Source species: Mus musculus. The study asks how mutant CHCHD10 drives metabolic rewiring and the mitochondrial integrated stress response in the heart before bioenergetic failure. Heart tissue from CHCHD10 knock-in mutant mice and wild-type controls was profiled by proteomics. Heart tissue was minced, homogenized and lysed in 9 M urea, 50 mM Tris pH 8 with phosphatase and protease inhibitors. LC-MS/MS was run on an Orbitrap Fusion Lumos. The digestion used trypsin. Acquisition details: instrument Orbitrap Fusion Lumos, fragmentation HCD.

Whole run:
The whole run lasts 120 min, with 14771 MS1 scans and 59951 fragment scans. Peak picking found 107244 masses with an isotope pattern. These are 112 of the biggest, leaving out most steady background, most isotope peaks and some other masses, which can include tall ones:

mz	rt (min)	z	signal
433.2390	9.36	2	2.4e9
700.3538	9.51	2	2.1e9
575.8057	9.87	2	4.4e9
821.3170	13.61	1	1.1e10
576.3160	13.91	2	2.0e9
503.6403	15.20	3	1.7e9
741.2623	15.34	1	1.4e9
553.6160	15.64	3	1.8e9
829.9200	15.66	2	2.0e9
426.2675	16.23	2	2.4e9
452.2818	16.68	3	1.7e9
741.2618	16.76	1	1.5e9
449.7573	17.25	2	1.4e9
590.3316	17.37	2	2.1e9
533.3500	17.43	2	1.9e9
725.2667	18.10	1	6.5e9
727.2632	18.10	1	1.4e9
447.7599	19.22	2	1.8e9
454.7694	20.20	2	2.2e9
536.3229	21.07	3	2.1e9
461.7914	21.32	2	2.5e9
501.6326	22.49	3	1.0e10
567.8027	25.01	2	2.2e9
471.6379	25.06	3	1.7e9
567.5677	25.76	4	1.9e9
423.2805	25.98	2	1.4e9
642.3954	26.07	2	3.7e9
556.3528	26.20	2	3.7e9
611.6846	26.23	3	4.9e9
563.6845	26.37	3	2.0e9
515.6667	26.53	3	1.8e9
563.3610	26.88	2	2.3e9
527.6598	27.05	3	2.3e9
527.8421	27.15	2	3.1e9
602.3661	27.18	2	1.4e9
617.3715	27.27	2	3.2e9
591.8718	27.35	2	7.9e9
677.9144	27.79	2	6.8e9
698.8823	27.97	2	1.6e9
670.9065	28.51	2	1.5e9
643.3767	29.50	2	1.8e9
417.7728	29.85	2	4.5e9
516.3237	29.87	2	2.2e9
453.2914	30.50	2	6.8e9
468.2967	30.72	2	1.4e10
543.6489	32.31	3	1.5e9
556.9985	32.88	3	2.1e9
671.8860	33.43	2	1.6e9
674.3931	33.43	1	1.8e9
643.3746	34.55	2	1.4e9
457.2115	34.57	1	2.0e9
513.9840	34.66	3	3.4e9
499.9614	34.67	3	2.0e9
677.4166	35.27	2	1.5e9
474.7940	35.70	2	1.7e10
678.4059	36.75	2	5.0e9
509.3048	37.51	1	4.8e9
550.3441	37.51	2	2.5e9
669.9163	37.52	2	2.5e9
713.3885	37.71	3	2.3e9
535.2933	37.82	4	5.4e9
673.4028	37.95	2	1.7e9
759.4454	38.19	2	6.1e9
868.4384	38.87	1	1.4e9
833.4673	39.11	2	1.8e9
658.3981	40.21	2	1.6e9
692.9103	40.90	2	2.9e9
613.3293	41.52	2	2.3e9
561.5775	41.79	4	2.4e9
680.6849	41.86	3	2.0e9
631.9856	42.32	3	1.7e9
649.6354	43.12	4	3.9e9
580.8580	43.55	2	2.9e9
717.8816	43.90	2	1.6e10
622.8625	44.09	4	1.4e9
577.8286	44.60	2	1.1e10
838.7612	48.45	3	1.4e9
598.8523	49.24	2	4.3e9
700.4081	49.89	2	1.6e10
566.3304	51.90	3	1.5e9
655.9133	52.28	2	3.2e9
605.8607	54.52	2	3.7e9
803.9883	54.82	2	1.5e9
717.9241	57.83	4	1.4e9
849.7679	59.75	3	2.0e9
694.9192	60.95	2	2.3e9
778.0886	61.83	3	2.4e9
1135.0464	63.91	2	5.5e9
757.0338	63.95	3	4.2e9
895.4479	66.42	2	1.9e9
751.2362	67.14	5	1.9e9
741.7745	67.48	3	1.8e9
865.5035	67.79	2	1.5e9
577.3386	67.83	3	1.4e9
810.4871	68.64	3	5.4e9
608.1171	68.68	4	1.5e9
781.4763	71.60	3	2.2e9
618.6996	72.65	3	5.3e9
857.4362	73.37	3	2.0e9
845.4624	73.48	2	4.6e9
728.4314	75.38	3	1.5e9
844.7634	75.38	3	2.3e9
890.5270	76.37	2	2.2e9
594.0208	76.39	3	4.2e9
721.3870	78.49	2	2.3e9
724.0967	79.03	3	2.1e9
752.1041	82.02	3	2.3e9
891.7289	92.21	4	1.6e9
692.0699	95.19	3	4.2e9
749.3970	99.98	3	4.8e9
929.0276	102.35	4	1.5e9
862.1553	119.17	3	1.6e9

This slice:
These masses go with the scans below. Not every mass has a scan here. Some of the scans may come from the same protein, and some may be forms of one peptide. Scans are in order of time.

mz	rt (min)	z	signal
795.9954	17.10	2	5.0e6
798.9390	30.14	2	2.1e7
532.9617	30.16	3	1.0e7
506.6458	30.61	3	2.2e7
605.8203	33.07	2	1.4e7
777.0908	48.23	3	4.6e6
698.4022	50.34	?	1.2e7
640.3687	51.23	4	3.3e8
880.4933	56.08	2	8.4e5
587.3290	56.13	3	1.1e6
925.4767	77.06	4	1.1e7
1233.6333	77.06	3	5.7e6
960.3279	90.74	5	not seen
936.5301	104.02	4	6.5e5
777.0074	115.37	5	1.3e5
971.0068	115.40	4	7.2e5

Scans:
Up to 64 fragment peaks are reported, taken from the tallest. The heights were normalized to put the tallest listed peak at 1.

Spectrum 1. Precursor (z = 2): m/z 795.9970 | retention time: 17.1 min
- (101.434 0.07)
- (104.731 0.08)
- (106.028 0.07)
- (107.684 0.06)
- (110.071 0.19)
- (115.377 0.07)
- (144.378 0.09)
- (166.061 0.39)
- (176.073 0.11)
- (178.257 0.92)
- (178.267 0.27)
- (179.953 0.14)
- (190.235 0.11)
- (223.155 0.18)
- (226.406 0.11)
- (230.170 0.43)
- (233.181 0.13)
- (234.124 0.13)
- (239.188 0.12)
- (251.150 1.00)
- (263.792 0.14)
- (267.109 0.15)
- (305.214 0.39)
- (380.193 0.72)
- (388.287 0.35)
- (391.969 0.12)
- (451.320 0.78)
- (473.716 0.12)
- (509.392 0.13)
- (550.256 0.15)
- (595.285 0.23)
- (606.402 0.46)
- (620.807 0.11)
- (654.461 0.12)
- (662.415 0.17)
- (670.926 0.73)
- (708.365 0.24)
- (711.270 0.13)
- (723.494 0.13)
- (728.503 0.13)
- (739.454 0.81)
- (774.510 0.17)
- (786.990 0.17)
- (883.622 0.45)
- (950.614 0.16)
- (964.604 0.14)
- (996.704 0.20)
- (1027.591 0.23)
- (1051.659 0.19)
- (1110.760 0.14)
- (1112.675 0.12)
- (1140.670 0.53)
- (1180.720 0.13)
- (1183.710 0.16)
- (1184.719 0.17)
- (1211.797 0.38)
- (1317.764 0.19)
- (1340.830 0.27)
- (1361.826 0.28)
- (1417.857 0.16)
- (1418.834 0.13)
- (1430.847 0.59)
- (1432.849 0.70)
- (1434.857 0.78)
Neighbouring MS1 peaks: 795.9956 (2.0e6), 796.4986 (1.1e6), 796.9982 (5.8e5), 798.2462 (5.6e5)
Possible identities: not identified

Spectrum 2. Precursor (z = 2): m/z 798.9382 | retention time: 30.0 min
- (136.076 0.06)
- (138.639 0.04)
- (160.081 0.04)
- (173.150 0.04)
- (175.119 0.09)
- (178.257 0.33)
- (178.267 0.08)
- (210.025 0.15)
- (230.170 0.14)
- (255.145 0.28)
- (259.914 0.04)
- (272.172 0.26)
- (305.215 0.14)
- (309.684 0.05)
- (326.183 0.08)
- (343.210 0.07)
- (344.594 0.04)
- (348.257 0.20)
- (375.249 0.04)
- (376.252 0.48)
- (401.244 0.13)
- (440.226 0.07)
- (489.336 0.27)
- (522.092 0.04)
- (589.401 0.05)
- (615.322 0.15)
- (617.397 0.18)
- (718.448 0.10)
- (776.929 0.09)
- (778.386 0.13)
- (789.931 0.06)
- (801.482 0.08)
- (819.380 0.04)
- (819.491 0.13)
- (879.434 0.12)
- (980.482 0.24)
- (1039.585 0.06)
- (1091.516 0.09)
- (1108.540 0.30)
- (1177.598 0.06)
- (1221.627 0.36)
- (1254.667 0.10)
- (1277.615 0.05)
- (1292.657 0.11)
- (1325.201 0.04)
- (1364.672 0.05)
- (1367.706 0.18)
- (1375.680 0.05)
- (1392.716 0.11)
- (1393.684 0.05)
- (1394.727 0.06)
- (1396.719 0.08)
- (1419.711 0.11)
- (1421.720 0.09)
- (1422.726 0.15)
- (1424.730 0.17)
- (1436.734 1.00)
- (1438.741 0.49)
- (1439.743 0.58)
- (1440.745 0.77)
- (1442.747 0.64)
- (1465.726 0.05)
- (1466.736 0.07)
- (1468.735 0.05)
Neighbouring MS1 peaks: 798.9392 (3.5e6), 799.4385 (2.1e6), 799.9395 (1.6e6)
Possible identities:
1. (tmtpro)-ALQTTYGTNAPR, confident
Source protein: Aflatoxin B1 aldehyde reductase member 2 (Akr7a2, Q8CG76)
Assigned peaks:
136.076  immonium Y
175.119  y1
255.145  y2-17
272.172  y2
305.215  cleaved tag
326.183  y3-17
343.210  y3
348.257  a1
376.252  b1
489.336  b2
589.401  a3
615.322  y6
617.397  b3
718.448  b4
778.386  y7
789.931  precursor-18^2
801.482  b5-18
819.491  b5
879.434  y8
980.482  y9
1039.585  b7
1091.516  y10-17
1108.540  y10
1221.627  y11
1254.667  b9

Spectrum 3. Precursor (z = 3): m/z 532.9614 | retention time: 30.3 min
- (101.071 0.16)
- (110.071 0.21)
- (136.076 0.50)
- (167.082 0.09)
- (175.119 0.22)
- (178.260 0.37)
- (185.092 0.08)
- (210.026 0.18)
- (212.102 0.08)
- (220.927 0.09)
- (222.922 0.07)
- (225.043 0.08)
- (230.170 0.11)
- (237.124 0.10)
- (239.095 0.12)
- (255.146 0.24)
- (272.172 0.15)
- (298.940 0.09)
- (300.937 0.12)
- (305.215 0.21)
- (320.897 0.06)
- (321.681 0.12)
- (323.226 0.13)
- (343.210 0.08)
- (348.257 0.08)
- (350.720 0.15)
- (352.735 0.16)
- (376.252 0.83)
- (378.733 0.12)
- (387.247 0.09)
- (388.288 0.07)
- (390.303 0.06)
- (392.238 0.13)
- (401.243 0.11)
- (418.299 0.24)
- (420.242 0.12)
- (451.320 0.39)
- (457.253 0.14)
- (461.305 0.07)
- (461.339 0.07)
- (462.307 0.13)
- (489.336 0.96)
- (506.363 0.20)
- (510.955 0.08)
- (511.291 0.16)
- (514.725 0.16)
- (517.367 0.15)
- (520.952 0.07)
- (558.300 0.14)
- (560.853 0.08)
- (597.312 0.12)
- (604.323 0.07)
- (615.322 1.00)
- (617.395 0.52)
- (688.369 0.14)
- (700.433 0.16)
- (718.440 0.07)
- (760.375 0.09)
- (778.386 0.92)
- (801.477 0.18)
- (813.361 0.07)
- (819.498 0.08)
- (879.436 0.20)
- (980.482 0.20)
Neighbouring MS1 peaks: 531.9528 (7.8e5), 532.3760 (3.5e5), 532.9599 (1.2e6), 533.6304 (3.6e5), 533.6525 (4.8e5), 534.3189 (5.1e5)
The same neutral mass as scan 2, at another charge and at about the same time. Shared peaks include that scan's b5, y1, y2, y3, y6, y7, y8 and y9.
Possible identities:
1. (tmtpro)-ALQTTYGTNAPR, confident
Source protein: Aflatoxin B1 aldehyde reductase member 2 (Akr7a2, Q8CG76)
Assigned peaks:
101.071  immonium Q
136.076  immonium Y
175.119  y1
255.146  y2-17
272.172  y2
305.215  cleaved tag
343.210  y3
348.257  a1
376.252  b1
457.253  y4
461.339  a2
489.336  b2
558.300  y5
597.312  y6-18
615.322  y6
617.395  b3
700.433  b4-18
718.440  b4
760.375  y7-18
778.386  y7
801.477  b5-18
819.498  b5
879.436  y8
980.482  y9

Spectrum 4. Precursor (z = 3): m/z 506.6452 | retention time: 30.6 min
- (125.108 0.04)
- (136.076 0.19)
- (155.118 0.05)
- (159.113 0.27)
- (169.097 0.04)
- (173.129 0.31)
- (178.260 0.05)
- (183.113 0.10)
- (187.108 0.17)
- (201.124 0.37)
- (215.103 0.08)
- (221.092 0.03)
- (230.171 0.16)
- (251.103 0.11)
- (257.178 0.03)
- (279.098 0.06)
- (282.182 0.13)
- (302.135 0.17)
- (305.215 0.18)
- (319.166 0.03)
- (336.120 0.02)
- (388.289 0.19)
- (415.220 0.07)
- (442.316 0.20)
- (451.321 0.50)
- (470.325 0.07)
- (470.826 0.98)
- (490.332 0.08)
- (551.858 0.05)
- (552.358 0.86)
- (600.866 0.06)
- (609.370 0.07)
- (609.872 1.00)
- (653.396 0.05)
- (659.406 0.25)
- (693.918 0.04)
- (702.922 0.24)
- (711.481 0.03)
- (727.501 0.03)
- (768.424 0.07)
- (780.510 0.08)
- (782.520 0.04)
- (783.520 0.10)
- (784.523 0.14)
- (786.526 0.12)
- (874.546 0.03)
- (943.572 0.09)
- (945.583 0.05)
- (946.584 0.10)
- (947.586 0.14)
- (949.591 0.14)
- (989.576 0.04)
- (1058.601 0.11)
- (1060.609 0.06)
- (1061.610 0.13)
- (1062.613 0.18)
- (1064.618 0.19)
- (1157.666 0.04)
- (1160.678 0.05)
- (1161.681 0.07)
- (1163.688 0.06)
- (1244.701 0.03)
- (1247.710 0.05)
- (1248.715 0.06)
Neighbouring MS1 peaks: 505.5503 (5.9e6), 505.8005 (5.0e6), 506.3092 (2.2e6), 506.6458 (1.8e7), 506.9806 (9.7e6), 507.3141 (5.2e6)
Possible identities:
1. LSVDYGK(tmtpro)K(tmtpro), confident
Source protein: Tubulin alpha-1A chain (Tuba1a, P68369) (or a close relative)
Assigned peaks:
136.076  immonium Y
159.113  internal-SV-28
169.097  internal-SV-18
173.129  a2
183.113  b2-18
187.108  internal-SV
201.124  b2
215.103  internal-VD
221.092  internal-YG
251.103  internal-DY-28
279.098  internal-DY
282.182  b3-18
302.135  internal-SVD
305.215  cleaved tag
336.120  internal-DYG
415.220  b4
442.316  y2^2
451.321  y1
470.826  y3^2
490.332  internal-GK(tmtpro)
552.358  y4^2
600.866  y5-18^2
609.872  y5^2
653.396  internal-YGK(tmtpro)
659.406  y6^2
693.918  y7-18^2
702.922  y7^2
768.424  internal-DYGK(tmtpro)

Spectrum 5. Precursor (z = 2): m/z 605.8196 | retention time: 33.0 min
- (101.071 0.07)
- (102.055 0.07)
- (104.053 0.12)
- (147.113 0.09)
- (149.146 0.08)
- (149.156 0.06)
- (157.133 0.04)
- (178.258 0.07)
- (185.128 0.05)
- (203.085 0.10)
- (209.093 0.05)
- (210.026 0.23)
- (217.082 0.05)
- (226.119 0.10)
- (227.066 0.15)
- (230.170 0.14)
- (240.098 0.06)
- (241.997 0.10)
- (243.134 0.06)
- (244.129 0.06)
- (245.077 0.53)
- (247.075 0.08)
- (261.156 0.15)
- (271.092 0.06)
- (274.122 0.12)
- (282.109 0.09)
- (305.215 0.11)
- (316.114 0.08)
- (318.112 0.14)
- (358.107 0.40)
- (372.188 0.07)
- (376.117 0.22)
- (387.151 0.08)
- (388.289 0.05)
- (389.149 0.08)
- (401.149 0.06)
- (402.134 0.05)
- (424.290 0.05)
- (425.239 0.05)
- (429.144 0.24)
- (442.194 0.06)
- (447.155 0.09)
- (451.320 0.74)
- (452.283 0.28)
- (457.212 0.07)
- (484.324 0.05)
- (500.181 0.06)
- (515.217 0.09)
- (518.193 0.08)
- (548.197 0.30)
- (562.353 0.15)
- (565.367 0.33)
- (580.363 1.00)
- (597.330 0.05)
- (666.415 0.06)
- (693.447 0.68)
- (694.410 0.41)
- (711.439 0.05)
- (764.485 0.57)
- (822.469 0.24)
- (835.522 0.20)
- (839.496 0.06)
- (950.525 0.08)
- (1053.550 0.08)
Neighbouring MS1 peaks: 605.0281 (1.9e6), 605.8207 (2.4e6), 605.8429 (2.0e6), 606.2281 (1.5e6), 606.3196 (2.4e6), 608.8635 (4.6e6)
Possible identities:
1. EDMAALEK(tmtpro), confident
Source protein: Tubulin alpha-1A chain (Tuba1a, P68369) (or a close relative)
Assigned peaks:
102.055  a1
104.053  immonium M
157.133  internal-AL-28
185.128  internal-AL
203.085  internal-MA
217.082  a2
227.066  b2-18
243.134  internal-LE
245.077  b2
247.075  internal-DM
274.122  internal-MAA
305.215  cleaved tag
318.112  internal-DMA
358.107  b3-18
376.117  b3
389.149  internal-DMAA
429.144  b4-18
447.155  b4
451.320  y1
500.181  b5-18
518.193  b5
562.353  y2-18
580.363  y2
693.447  y3
764.485  y4
835.522  y5

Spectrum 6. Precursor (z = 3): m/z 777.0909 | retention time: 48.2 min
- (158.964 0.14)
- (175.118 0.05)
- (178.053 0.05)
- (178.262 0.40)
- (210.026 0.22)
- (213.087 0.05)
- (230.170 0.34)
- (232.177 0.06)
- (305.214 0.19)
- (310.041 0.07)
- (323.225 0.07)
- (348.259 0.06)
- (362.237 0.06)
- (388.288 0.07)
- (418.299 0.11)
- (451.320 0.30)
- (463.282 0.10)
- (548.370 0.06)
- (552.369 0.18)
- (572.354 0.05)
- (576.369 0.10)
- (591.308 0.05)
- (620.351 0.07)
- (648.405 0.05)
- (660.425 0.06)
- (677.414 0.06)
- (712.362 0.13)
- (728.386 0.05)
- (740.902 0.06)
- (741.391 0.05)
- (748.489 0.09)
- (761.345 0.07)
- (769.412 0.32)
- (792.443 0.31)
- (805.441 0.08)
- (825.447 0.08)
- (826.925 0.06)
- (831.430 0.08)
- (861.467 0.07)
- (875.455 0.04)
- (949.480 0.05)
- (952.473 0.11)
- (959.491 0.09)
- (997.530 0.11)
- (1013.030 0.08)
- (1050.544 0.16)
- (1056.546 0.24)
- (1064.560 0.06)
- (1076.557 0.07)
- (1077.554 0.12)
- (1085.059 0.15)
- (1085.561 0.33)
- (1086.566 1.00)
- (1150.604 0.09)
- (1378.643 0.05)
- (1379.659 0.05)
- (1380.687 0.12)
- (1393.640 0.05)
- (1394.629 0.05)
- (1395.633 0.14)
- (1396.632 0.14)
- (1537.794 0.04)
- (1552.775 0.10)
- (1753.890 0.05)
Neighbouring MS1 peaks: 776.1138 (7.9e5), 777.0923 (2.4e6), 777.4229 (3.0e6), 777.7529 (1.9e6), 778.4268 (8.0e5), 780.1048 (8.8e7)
Possible identities:
1. (tmtpro)-GTLTDC(cam)VVMRDPQTK(tmtpro), confident
Source protein: Heterogeneous nuclear ribonucleoprotein A3 (Gm6793, B2RXM2)
Assigned peaks:
305.214  cleaved tag
362.237  b1
451.320  y1
463.282  b2
548.370  a3
552.369  y2
576.369  b3
677.414  b4
769.412  y10^2
792.443  b5
826.925  y11^2
952.473  b6
1150.604  b8
1552.775  b11
1753.890  y12

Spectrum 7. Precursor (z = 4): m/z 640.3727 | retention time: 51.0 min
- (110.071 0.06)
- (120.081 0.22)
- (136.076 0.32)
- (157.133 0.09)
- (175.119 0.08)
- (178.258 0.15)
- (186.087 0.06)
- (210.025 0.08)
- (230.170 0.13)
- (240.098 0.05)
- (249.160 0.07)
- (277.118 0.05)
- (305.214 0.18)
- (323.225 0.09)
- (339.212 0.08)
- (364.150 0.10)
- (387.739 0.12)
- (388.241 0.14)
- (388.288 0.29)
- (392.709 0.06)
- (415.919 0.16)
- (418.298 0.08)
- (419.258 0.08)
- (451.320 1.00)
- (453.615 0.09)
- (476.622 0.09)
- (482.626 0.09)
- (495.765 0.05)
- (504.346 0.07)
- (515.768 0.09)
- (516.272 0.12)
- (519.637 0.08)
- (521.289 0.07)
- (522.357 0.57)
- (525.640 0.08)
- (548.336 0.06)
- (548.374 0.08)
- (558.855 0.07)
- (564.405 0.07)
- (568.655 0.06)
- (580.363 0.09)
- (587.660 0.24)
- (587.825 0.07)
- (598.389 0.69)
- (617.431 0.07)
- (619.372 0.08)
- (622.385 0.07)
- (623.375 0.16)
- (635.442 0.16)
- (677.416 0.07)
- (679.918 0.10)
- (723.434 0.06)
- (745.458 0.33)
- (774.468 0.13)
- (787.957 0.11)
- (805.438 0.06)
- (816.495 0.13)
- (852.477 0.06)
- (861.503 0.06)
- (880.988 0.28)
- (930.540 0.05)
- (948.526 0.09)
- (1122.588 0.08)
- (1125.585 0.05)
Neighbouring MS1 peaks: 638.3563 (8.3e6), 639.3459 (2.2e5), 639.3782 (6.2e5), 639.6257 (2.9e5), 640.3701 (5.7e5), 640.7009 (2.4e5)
Possible identities:
1. (tmtpro)-LHK(tmtpro)EELSEEGYLAK(tmtpro), confident
Source protein: DNA (cytosine-5)-methyltransferase 1 (Dnmt1, P13864)
Assigned peaks:
110.071  immonium H
136.076  immonium Y
305.214  cleaved tag
415.919  b5^3
418.298  b1
451.320  y1
453.615  b6^3
482.626  b7^3
504.346  y2-18
522.357  y2
525.640  b8^3
558.855  b4^2
568.655  b9^3
587.660  b10^3
617.431  y3-18
623.375  b5^2
635.442  y3
679.918  b6^2
723.434  b7^2
787.957  b8^2
852.477  b9^2
880.988  b10^2

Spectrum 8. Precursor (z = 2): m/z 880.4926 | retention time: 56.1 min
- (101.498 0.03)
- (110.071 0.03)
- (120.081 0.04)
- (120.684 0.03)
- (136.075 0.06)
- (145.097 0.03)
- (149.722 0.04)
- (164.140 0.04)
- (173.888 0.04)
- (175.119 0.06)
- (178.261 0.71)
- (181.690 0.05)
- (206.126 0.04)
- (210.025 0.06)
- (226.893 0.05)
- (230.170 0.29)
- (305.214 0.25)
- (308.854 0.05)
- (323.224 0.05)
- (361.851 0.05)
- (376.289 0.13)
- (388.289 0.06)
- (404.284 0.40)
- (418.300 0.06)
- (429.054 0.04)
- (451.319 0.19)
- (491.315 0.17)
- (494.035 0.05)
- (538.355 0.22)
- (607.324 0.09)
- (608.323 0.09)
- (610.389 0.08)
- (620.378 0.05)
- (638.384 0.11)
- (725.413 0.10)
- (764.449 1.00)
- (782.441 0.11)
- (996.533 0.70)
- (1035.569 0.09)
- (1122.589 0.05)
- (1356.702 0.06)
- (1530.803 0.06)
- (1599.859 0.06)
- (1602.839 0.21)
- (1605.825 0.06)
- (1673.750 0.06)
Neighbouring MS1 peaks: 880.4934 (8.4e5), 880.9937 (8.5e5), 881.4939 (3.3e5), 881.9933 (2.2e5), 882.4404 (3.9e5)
Possible identities:
1. (tmtpro)-VSFSGVDPESK(tmtpro), confident
Source protein: T-box transcription factor TBX20 (Tbx20, Q9ES03)
Assigned peaks:
120.081  immonium F
305.214  cleaved tag
376.289  a1
404.284  b1
451.319  y1
491.315  b2
538.355  y2
610.389  a3
620.378  b3-18
638.384  b3
725.413  b4
764.449  y4
782.441  b5
996.533  b7
1035.569  y7
1122.589  y8
1356.702  y10

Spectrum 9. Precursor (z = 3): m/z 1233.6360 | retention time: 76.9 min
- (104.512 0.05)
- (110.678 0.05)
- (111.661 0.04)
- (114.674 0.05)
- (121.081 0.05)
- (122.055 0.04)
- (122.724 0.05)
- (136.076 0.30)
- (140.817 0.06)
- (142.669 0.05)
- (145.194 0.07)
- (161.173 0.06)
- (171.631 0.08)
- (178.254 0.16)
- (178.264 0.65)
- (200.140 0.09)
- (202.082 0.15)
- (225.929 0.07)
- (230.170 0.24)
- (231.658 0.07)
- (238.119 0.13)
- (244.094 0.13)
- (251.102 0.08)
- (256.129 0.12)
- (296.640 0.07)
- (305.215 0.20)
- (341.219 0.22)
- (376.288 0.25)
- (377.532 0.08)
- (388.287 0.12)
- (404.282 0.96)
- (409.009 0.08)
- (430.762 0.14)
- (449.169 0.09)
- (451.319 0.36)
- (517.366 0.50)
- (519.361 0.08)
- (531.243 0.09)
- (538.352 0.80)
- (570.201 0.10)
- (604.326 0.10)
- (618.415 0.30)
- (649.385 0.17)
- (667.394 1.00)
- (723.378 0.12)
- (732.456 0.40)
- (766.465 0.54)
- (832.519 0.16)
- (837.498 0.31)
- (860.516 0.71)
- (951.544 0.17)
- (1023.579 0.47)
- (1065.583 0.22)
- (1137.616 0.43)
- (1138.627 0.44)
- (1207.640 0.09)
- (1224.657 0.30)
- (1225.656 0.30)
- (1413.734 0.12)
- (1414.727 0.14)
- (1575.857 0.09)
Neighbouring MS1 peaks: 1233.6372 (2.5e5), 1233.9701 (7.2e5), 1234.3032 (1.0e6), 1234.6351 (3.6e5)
Possible identities:
1. (tmtpro)-VITNQYNSPTGLYSSENISNFNNAVESK(tmtpro), confident
Source protein: PDZ and LIM domain protein 1 (Pdlim1, O70400)
Assigned peaks:
136.076  immonium Y
202.082  internal-NS
238.119  internal-PTG-18
244.094  internal-EN
251.102  internal-YS
256.129  internal-PTG
305.215  cleaved tag
376.288  a1
404.282  b1
451.319  y1
517.366  b2
538.352  y2
618.415  b3
649.385  y3-18
667.394  y3
732.456  b4
766.465  y4
832.519  a5
837.498  y5
860.516  b5
951.544  y6
1023.579  b6
1065.583  y7
1137.616  b7
1138.627  b7 isotope
1224.657  b8
1225.656  b8 isotope
1413.734  y10
1414.727  y10 isotope

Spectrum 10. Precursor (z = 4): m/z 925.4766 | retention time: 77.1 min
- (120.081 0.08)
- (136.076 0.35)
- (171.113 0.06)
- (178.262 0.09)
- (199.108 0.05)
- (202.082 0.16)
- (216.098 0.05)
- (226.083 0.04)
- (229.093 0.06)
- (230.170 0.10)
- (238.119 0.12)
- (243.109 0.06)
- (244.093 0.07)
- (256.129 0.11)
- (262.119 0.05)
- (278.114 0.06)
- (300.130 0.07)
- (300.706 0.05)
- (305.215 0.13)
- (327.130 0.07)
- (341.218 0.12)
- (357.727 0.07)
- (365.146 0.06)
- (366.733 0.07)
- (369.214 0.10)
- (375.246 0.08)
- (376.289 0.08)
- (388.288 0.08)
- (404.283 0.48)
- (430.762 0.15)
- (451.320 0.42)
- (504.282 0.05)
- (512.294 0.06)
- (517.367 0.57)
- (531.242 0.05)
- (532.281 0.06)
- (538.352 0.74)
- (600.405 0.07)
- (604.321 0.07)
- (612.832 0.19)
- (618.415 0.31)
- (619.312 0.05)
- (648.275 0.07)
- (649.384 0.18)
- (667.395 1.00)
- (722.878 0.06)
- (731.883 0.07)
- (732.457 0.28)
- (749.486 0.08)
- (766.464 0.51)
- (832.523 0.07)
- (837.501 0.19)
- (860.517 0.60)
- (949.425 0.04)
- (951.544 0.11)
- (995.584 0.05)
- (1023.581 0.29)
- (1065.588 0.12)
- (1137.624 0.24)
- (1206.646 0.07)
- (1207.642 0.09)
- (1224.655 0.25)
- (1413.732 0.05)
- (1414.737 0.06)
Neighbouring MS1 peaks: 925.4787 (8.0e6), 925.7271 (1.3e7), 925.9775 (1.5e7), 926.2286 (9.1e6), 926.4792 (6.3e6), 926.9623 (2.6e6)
Same neutral mass as scan 9, at another charge and at about the same time. Recurring here: that scan's y1, y2, y3, y4, y5, y6, y7 and y10.
Possible identities:
1. (tmtpro)-VITNQYNSPTGLYSSENISNFNNAVESK(tmtpro), confident
Source protein: PDZ and LIM domain protein 1 (Pdlim1, O70400)
Assigned peaks:
120.081  immonium F
136.076  immonium Y
171.113  internal-GL
199.108  internal-PT
202.082  internal-NS
216.098  internal-TN
226.083  internal-EN-18
229.093  internal-NN
238.119  internal-PTG-18
243.109  internal-NQ
244.093  internal-EN
256.129  internal-PTG
262.119  internal-NF
278.114  internal-YN
300.130  internal-NNA
305.215  cleaved tag
365.146  internal-YNS
369.214  internal-PTGL
376.289  a1
404.283  b1
451.320  y1
517.367  b2
532.281  internal-PTGLY
538.352  y2
600.405  b3-18
618.415  b3
619.312  internal-PTGLYS
649.384  y3-18
667.395  y3
732.457  b4
766.464  y4
832.523  a5
837.501  y5
860.517  b5
951.544  y6
995.584  a6
1023.581  b6
1065.588  y7
1137.624  b7
1206.646  b8-18
1207.642  b8-18 isotope
1224.655  b8
1413.732  y10
1414.737  y10 isotope

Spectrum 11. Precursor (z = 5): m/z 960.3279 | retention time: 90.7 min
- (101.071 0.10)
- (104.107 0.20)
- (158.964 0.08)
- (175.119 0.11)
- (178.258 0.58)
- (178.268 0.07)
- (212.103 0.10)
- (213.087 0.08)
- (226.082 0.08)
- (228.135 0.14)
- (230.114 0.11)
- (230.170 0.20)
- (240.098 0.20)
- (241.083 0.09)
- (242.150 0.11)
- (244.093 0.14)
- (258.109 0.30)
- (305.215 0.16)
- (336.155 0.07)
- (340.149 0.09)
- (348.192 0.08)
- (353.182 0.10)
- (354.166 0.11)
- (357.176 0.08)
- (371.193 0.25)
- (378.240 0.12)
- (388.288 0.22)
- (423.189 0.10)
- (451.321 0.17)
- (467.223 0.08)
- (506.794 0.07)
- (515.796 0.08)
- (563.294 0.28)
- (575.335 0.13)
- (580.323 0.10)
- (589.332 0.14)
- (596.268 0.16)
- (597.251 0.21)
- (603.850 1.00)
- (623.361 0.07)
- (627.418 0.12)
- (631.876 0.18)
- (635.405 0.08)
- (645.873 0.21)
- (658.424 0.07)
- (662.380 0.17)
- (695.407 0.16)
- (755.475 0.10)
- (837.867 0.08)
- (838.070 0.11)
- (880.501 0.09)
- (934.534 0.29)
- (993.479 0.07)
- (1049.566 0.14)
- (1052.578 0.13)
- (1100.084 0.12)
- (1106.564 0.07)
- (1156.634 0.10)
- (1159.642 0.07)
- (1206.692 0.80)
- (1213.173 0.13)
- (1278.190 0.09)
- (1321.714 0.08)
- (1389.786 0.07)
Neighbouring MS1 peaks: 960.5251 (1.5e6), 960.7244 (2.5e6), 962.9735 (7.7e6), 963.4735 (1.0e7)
Possible identities:
1. QELNEPPK(tmtpro)QSTSFLVLQEILESDGK(tmtpro)GDPNK(tmtpro)PSGFR, fairly confident
Source protein: PDZ and LIM domain protein 1 (Pdlim1, O70400)
Assigned peaks:
101.071  a1
175.119  y1
212.103  internal-PN
213.087  internal-DP
226.082  internal-NE-18
228.135  internal-LN
230.114  a2
240.098  b2-18
241.083  b2-17
242.150  internal-LQ
244.093  internal-NE
258.109  b2
305.215  cleaved tag
336.155  internal-TSF
348.192  internal-SFL
353.182  b3-18
354.166  b3-17
357.176  internal-ELN
371.193  b3
423.189  internal-STSF
467.223  b4-18
563.294  y5
596.268  b5-18
597.251  b5-17
603.850  y8^2
623.361  y12^3
627.418  internal-PPK(tmtpro)
658.424  internal-PK(tmtpro)Q
662.380  internal-DGK(tmtpro)G
755.475  internal-PPK(tmtpro)Q
934.534  y12^2
1100.084  y15^2
1156.634  y16^2
1159.642  b26^3
1206.692  y8
1213.173  y17^2
1321.714  y9

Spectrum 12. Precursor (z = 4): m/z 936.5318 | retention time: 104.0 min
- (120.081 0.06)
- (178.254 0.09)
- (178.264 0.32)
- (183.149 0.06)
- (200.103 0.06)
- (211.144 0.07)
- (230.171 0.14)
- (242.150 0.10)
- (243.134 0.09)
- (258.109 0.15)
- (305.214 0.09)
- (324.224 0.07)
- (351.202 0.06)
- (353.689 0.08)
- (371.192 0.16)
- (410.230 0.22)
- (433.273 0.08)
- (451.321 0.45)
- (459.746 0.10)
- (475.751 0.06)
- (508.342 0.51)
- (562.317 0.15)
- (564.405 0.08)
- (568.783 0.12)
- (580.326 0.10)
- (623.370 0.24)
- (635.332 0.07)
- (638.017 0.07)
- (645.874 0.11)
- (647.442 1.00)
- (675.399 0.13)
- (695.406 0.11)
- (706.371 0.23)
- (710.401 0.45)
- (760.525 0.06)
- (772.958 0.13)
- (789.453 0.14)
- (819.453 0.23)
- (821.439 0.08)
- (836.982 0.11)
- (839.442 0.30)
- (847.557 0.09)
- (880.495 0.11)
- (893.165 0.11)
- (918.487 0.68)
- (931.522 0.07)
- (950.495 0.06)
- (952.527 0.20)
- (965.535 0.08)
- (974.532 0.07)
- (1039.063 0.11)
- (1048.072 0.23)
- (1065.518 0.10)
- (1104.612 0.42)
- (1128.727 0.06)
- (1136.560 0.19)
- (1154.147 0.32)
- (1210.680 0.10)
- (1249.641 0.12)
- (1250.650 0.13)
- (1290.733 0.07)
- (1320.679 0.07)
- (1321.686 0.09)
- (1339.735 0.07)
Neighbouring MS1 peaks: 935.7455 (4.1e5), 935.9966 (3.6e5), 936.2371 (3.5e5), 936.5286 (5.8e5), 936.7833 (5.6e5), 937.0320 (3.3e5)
Possible identities:
1. (tmtpro)-QELNEPPK(tmtpro)QSTSFLVLQEILESDGK(tmtpro) selected as M+1, fairly confident
Source protein: PDZ and LIM domain protein 1 (Pdlim1, O70400)
Assigned peaks:
120.081  immonium F
242.150  internal-LQ
243.134  internal-EL
258.109  internal-QE
305.214  cleaved tag
371.192  internal-LQE
433.273  b1
451.321  y1
508.342  y2
562.317  b2
623.370  y3
675.399  b3
710.401  y4
772.958  b8^2
821.439  y5-18
836.982  b9^2
839.442  y5
880.495  b10^2
918.487  b5
952.527  y6
965.535  b12-18^2
974.532  b12^2
1039.063  b13-18^2
1048.072  b13^2
1104.612  b14^2
1154.147  b15^2
1210.680  b16^2

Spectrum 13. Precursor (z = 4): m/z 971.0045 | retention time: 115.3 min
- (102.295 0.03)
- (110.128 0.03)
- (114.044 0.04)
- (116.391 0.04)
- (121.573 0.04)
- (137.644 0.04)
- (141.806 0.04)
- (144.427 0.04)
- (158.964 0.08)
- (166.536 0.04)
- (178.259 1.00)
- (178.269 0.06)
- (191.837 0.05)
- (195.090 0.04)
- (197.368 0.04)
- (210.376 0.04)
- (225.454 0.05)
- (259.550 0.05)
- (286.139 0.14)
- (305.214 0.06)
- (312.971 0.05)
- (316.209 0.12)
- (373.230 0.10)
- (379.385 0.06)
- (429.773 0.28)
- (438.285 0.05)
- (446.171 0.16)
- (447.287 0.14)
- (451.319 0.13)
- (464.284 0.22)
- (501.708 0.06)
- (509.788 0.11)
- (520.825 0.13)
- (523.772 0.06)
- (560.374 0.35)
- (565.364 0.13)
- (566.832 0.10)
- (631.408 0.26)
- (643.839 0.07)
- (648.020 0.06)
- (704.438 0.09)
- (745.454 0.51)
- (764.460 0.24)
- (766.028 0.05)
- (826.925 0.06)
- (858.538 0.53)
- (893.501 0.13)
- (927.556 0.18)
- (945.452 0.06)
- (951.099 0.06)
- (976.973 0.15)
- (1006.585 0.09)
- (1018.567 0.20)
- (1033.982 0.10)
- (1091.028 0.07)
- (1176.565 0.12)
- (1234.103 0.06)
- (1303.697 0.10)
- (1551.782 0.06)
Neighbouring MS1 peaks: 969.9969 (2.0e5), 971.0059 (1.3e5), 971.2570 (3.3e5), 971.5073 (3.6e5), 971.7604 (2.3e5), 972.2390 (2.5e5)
Possible identities:
1. (tmtpro)-AAIANLC(cam)IGDLITAIDGEDTSSMTHLEAQNK(tmtpro), fairly confident
Source protein: PDZ and LIM domain protein 1 (Pdlim1, O70400)
Assigned peaks:
286.139  internal-IGD
305.214  cleaved tag
446.171  internal-C(cam)IGD
447.287  b2
451.319  y1
560.374  b3
565.364  y2
631.408  b4
745.454  b5
764.460  y4
858.538  b6
893.501  y5
1006.585  y6
1018.567  b7
1033.982  y16^2
1176.565  y19^2
1303.697  b10

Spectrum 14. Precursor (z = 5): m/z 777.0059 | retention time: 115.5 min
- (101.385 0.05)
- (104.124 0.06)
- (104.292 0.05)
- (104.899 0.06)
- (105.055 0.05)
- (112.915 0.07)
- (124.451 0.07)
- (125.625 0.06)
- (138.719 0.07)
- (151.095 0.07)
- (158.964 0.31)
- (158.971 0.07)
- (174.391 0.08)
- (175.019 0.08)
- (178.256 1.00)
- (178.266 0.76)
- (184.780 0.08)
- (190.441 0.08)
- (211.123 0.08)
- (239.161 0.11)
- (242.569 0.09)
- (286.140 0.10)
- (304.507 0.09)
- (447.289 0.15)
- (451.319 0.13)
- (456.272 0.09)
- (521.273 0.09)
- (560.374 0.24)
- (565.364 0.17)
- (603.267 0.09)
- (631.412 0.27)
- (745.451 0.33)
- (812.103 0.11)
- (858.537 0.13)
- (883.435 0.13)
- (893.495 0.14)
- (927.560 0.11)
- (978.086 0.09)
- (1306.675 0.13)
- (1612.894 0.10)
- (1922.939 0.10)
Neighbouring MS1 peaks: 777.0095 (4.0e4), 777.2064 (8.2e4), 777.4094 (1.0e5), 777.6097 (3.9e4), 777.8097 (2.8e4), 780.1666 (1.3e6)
The same neutral mass as scan 13, at another charge and at about the same time. Recurring here: scan 13's b2, b3, b4, b5, b6, y1, y2 and y5.
Possible identities:
1. (tmtpro)-AAIANLC(cam)IGDLITAIDGEDTSSMTHLEAQNK(tmtpro), fairly confident
Source protein: PDZ and LIM domain protein 1 (Pdlim1, O70400)
Assigned peaks:
286.140  internal-IGD
447.289  b2
451.319  y1
560.374  b3
565.364  y2
631.412  b4
745.451  b5
858.537  b6
883.435  y13^2
893.495  y5
1612.894  b13-18

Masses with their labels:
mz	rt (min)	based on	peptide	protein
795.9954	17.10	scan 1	not assigned	-
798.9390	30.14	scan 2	(tmtpro)-ALQTTYGTNAPR	Akr7a2
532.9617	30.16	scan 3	(tmtpro)-ALQTTYGTNAPR	Akr7a2
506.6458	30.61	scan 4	LSVDYGK(tmtpro)K(tmtpro)	Tuba1a (or a close relative)
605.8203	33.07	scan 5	EDMAALEK(tmtpro)	Tuba1a (or a close relative)
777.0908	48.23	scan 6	(tmtpro)-GTLTDC(cam)VVMRDPQTK(tmtpro)	Heterogeneous nuclear ribonucleoprotein A3 (B2RXM2)
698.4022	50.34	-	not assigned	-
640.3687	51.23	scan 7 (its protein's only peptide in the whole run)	(tmtpro)-LHK(tmtpro)EELSEEGYLAK(tmtpro)	Dnmt1 (rests on one peptide)
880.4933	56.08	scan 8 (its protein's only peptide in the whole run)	(tmtpro)-VSFSGVDPESK(tmtpro)	Tbx20 (rests on one peptide)
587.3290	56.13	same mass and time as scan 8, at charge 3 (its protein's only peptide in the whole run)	(tmtpro)-VSFSGVDPESK(tmtpro)	Tbx20 (rests on one peptide)
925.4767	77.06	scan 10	(tmtpro)-VITNQYNSPTGLYSSENISNFNNAVESK(tmtpro)	Pdlim1
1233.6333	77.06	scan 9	(tmtpro)-VITNQYNSPTGLYSSENISNFNNAVESK(tmtpro)	Pdlim1
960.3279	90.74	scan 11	QELNEPPK(tmtpro)QSTSFLVLQEILESDGK(tmtpro)GDPNK(tmtpro)PSGFR	Pdlim1
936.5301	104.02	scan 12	(tmtpro)-QELNEPPK(tmtpro)QSTSFLVLQEILESDGK(tmtpro) selected as M+1	Pdlim1
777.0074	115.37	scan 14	(tmtpro)-AAIANLC(cam)IGDLITAIDGEDTSSMTHLEAQNK(tmtpro)	Pdlim1
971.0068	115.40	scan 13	(tmtpro)-AAIANLC(cam)IGDLITAIDGEDTSSMTHLEAQNK(tmtpro)	Pdlim1

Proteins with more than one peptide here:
- Scans 4 and 5: 2 peptides of Tubulin alpha-1A chain (Tuba1a, P68369). These scans cover residues 157-164 and 423-430 of its 451 residues. Each could also come from a close relative.
- Scans 9, 10, 11, 12, 13 and 14: 4 peptides of PDZ and LIM domain protein 1 (Pdlim1, O70400). These scans cover residues 39-69, 137-164 and 202-236 of its 327 residues.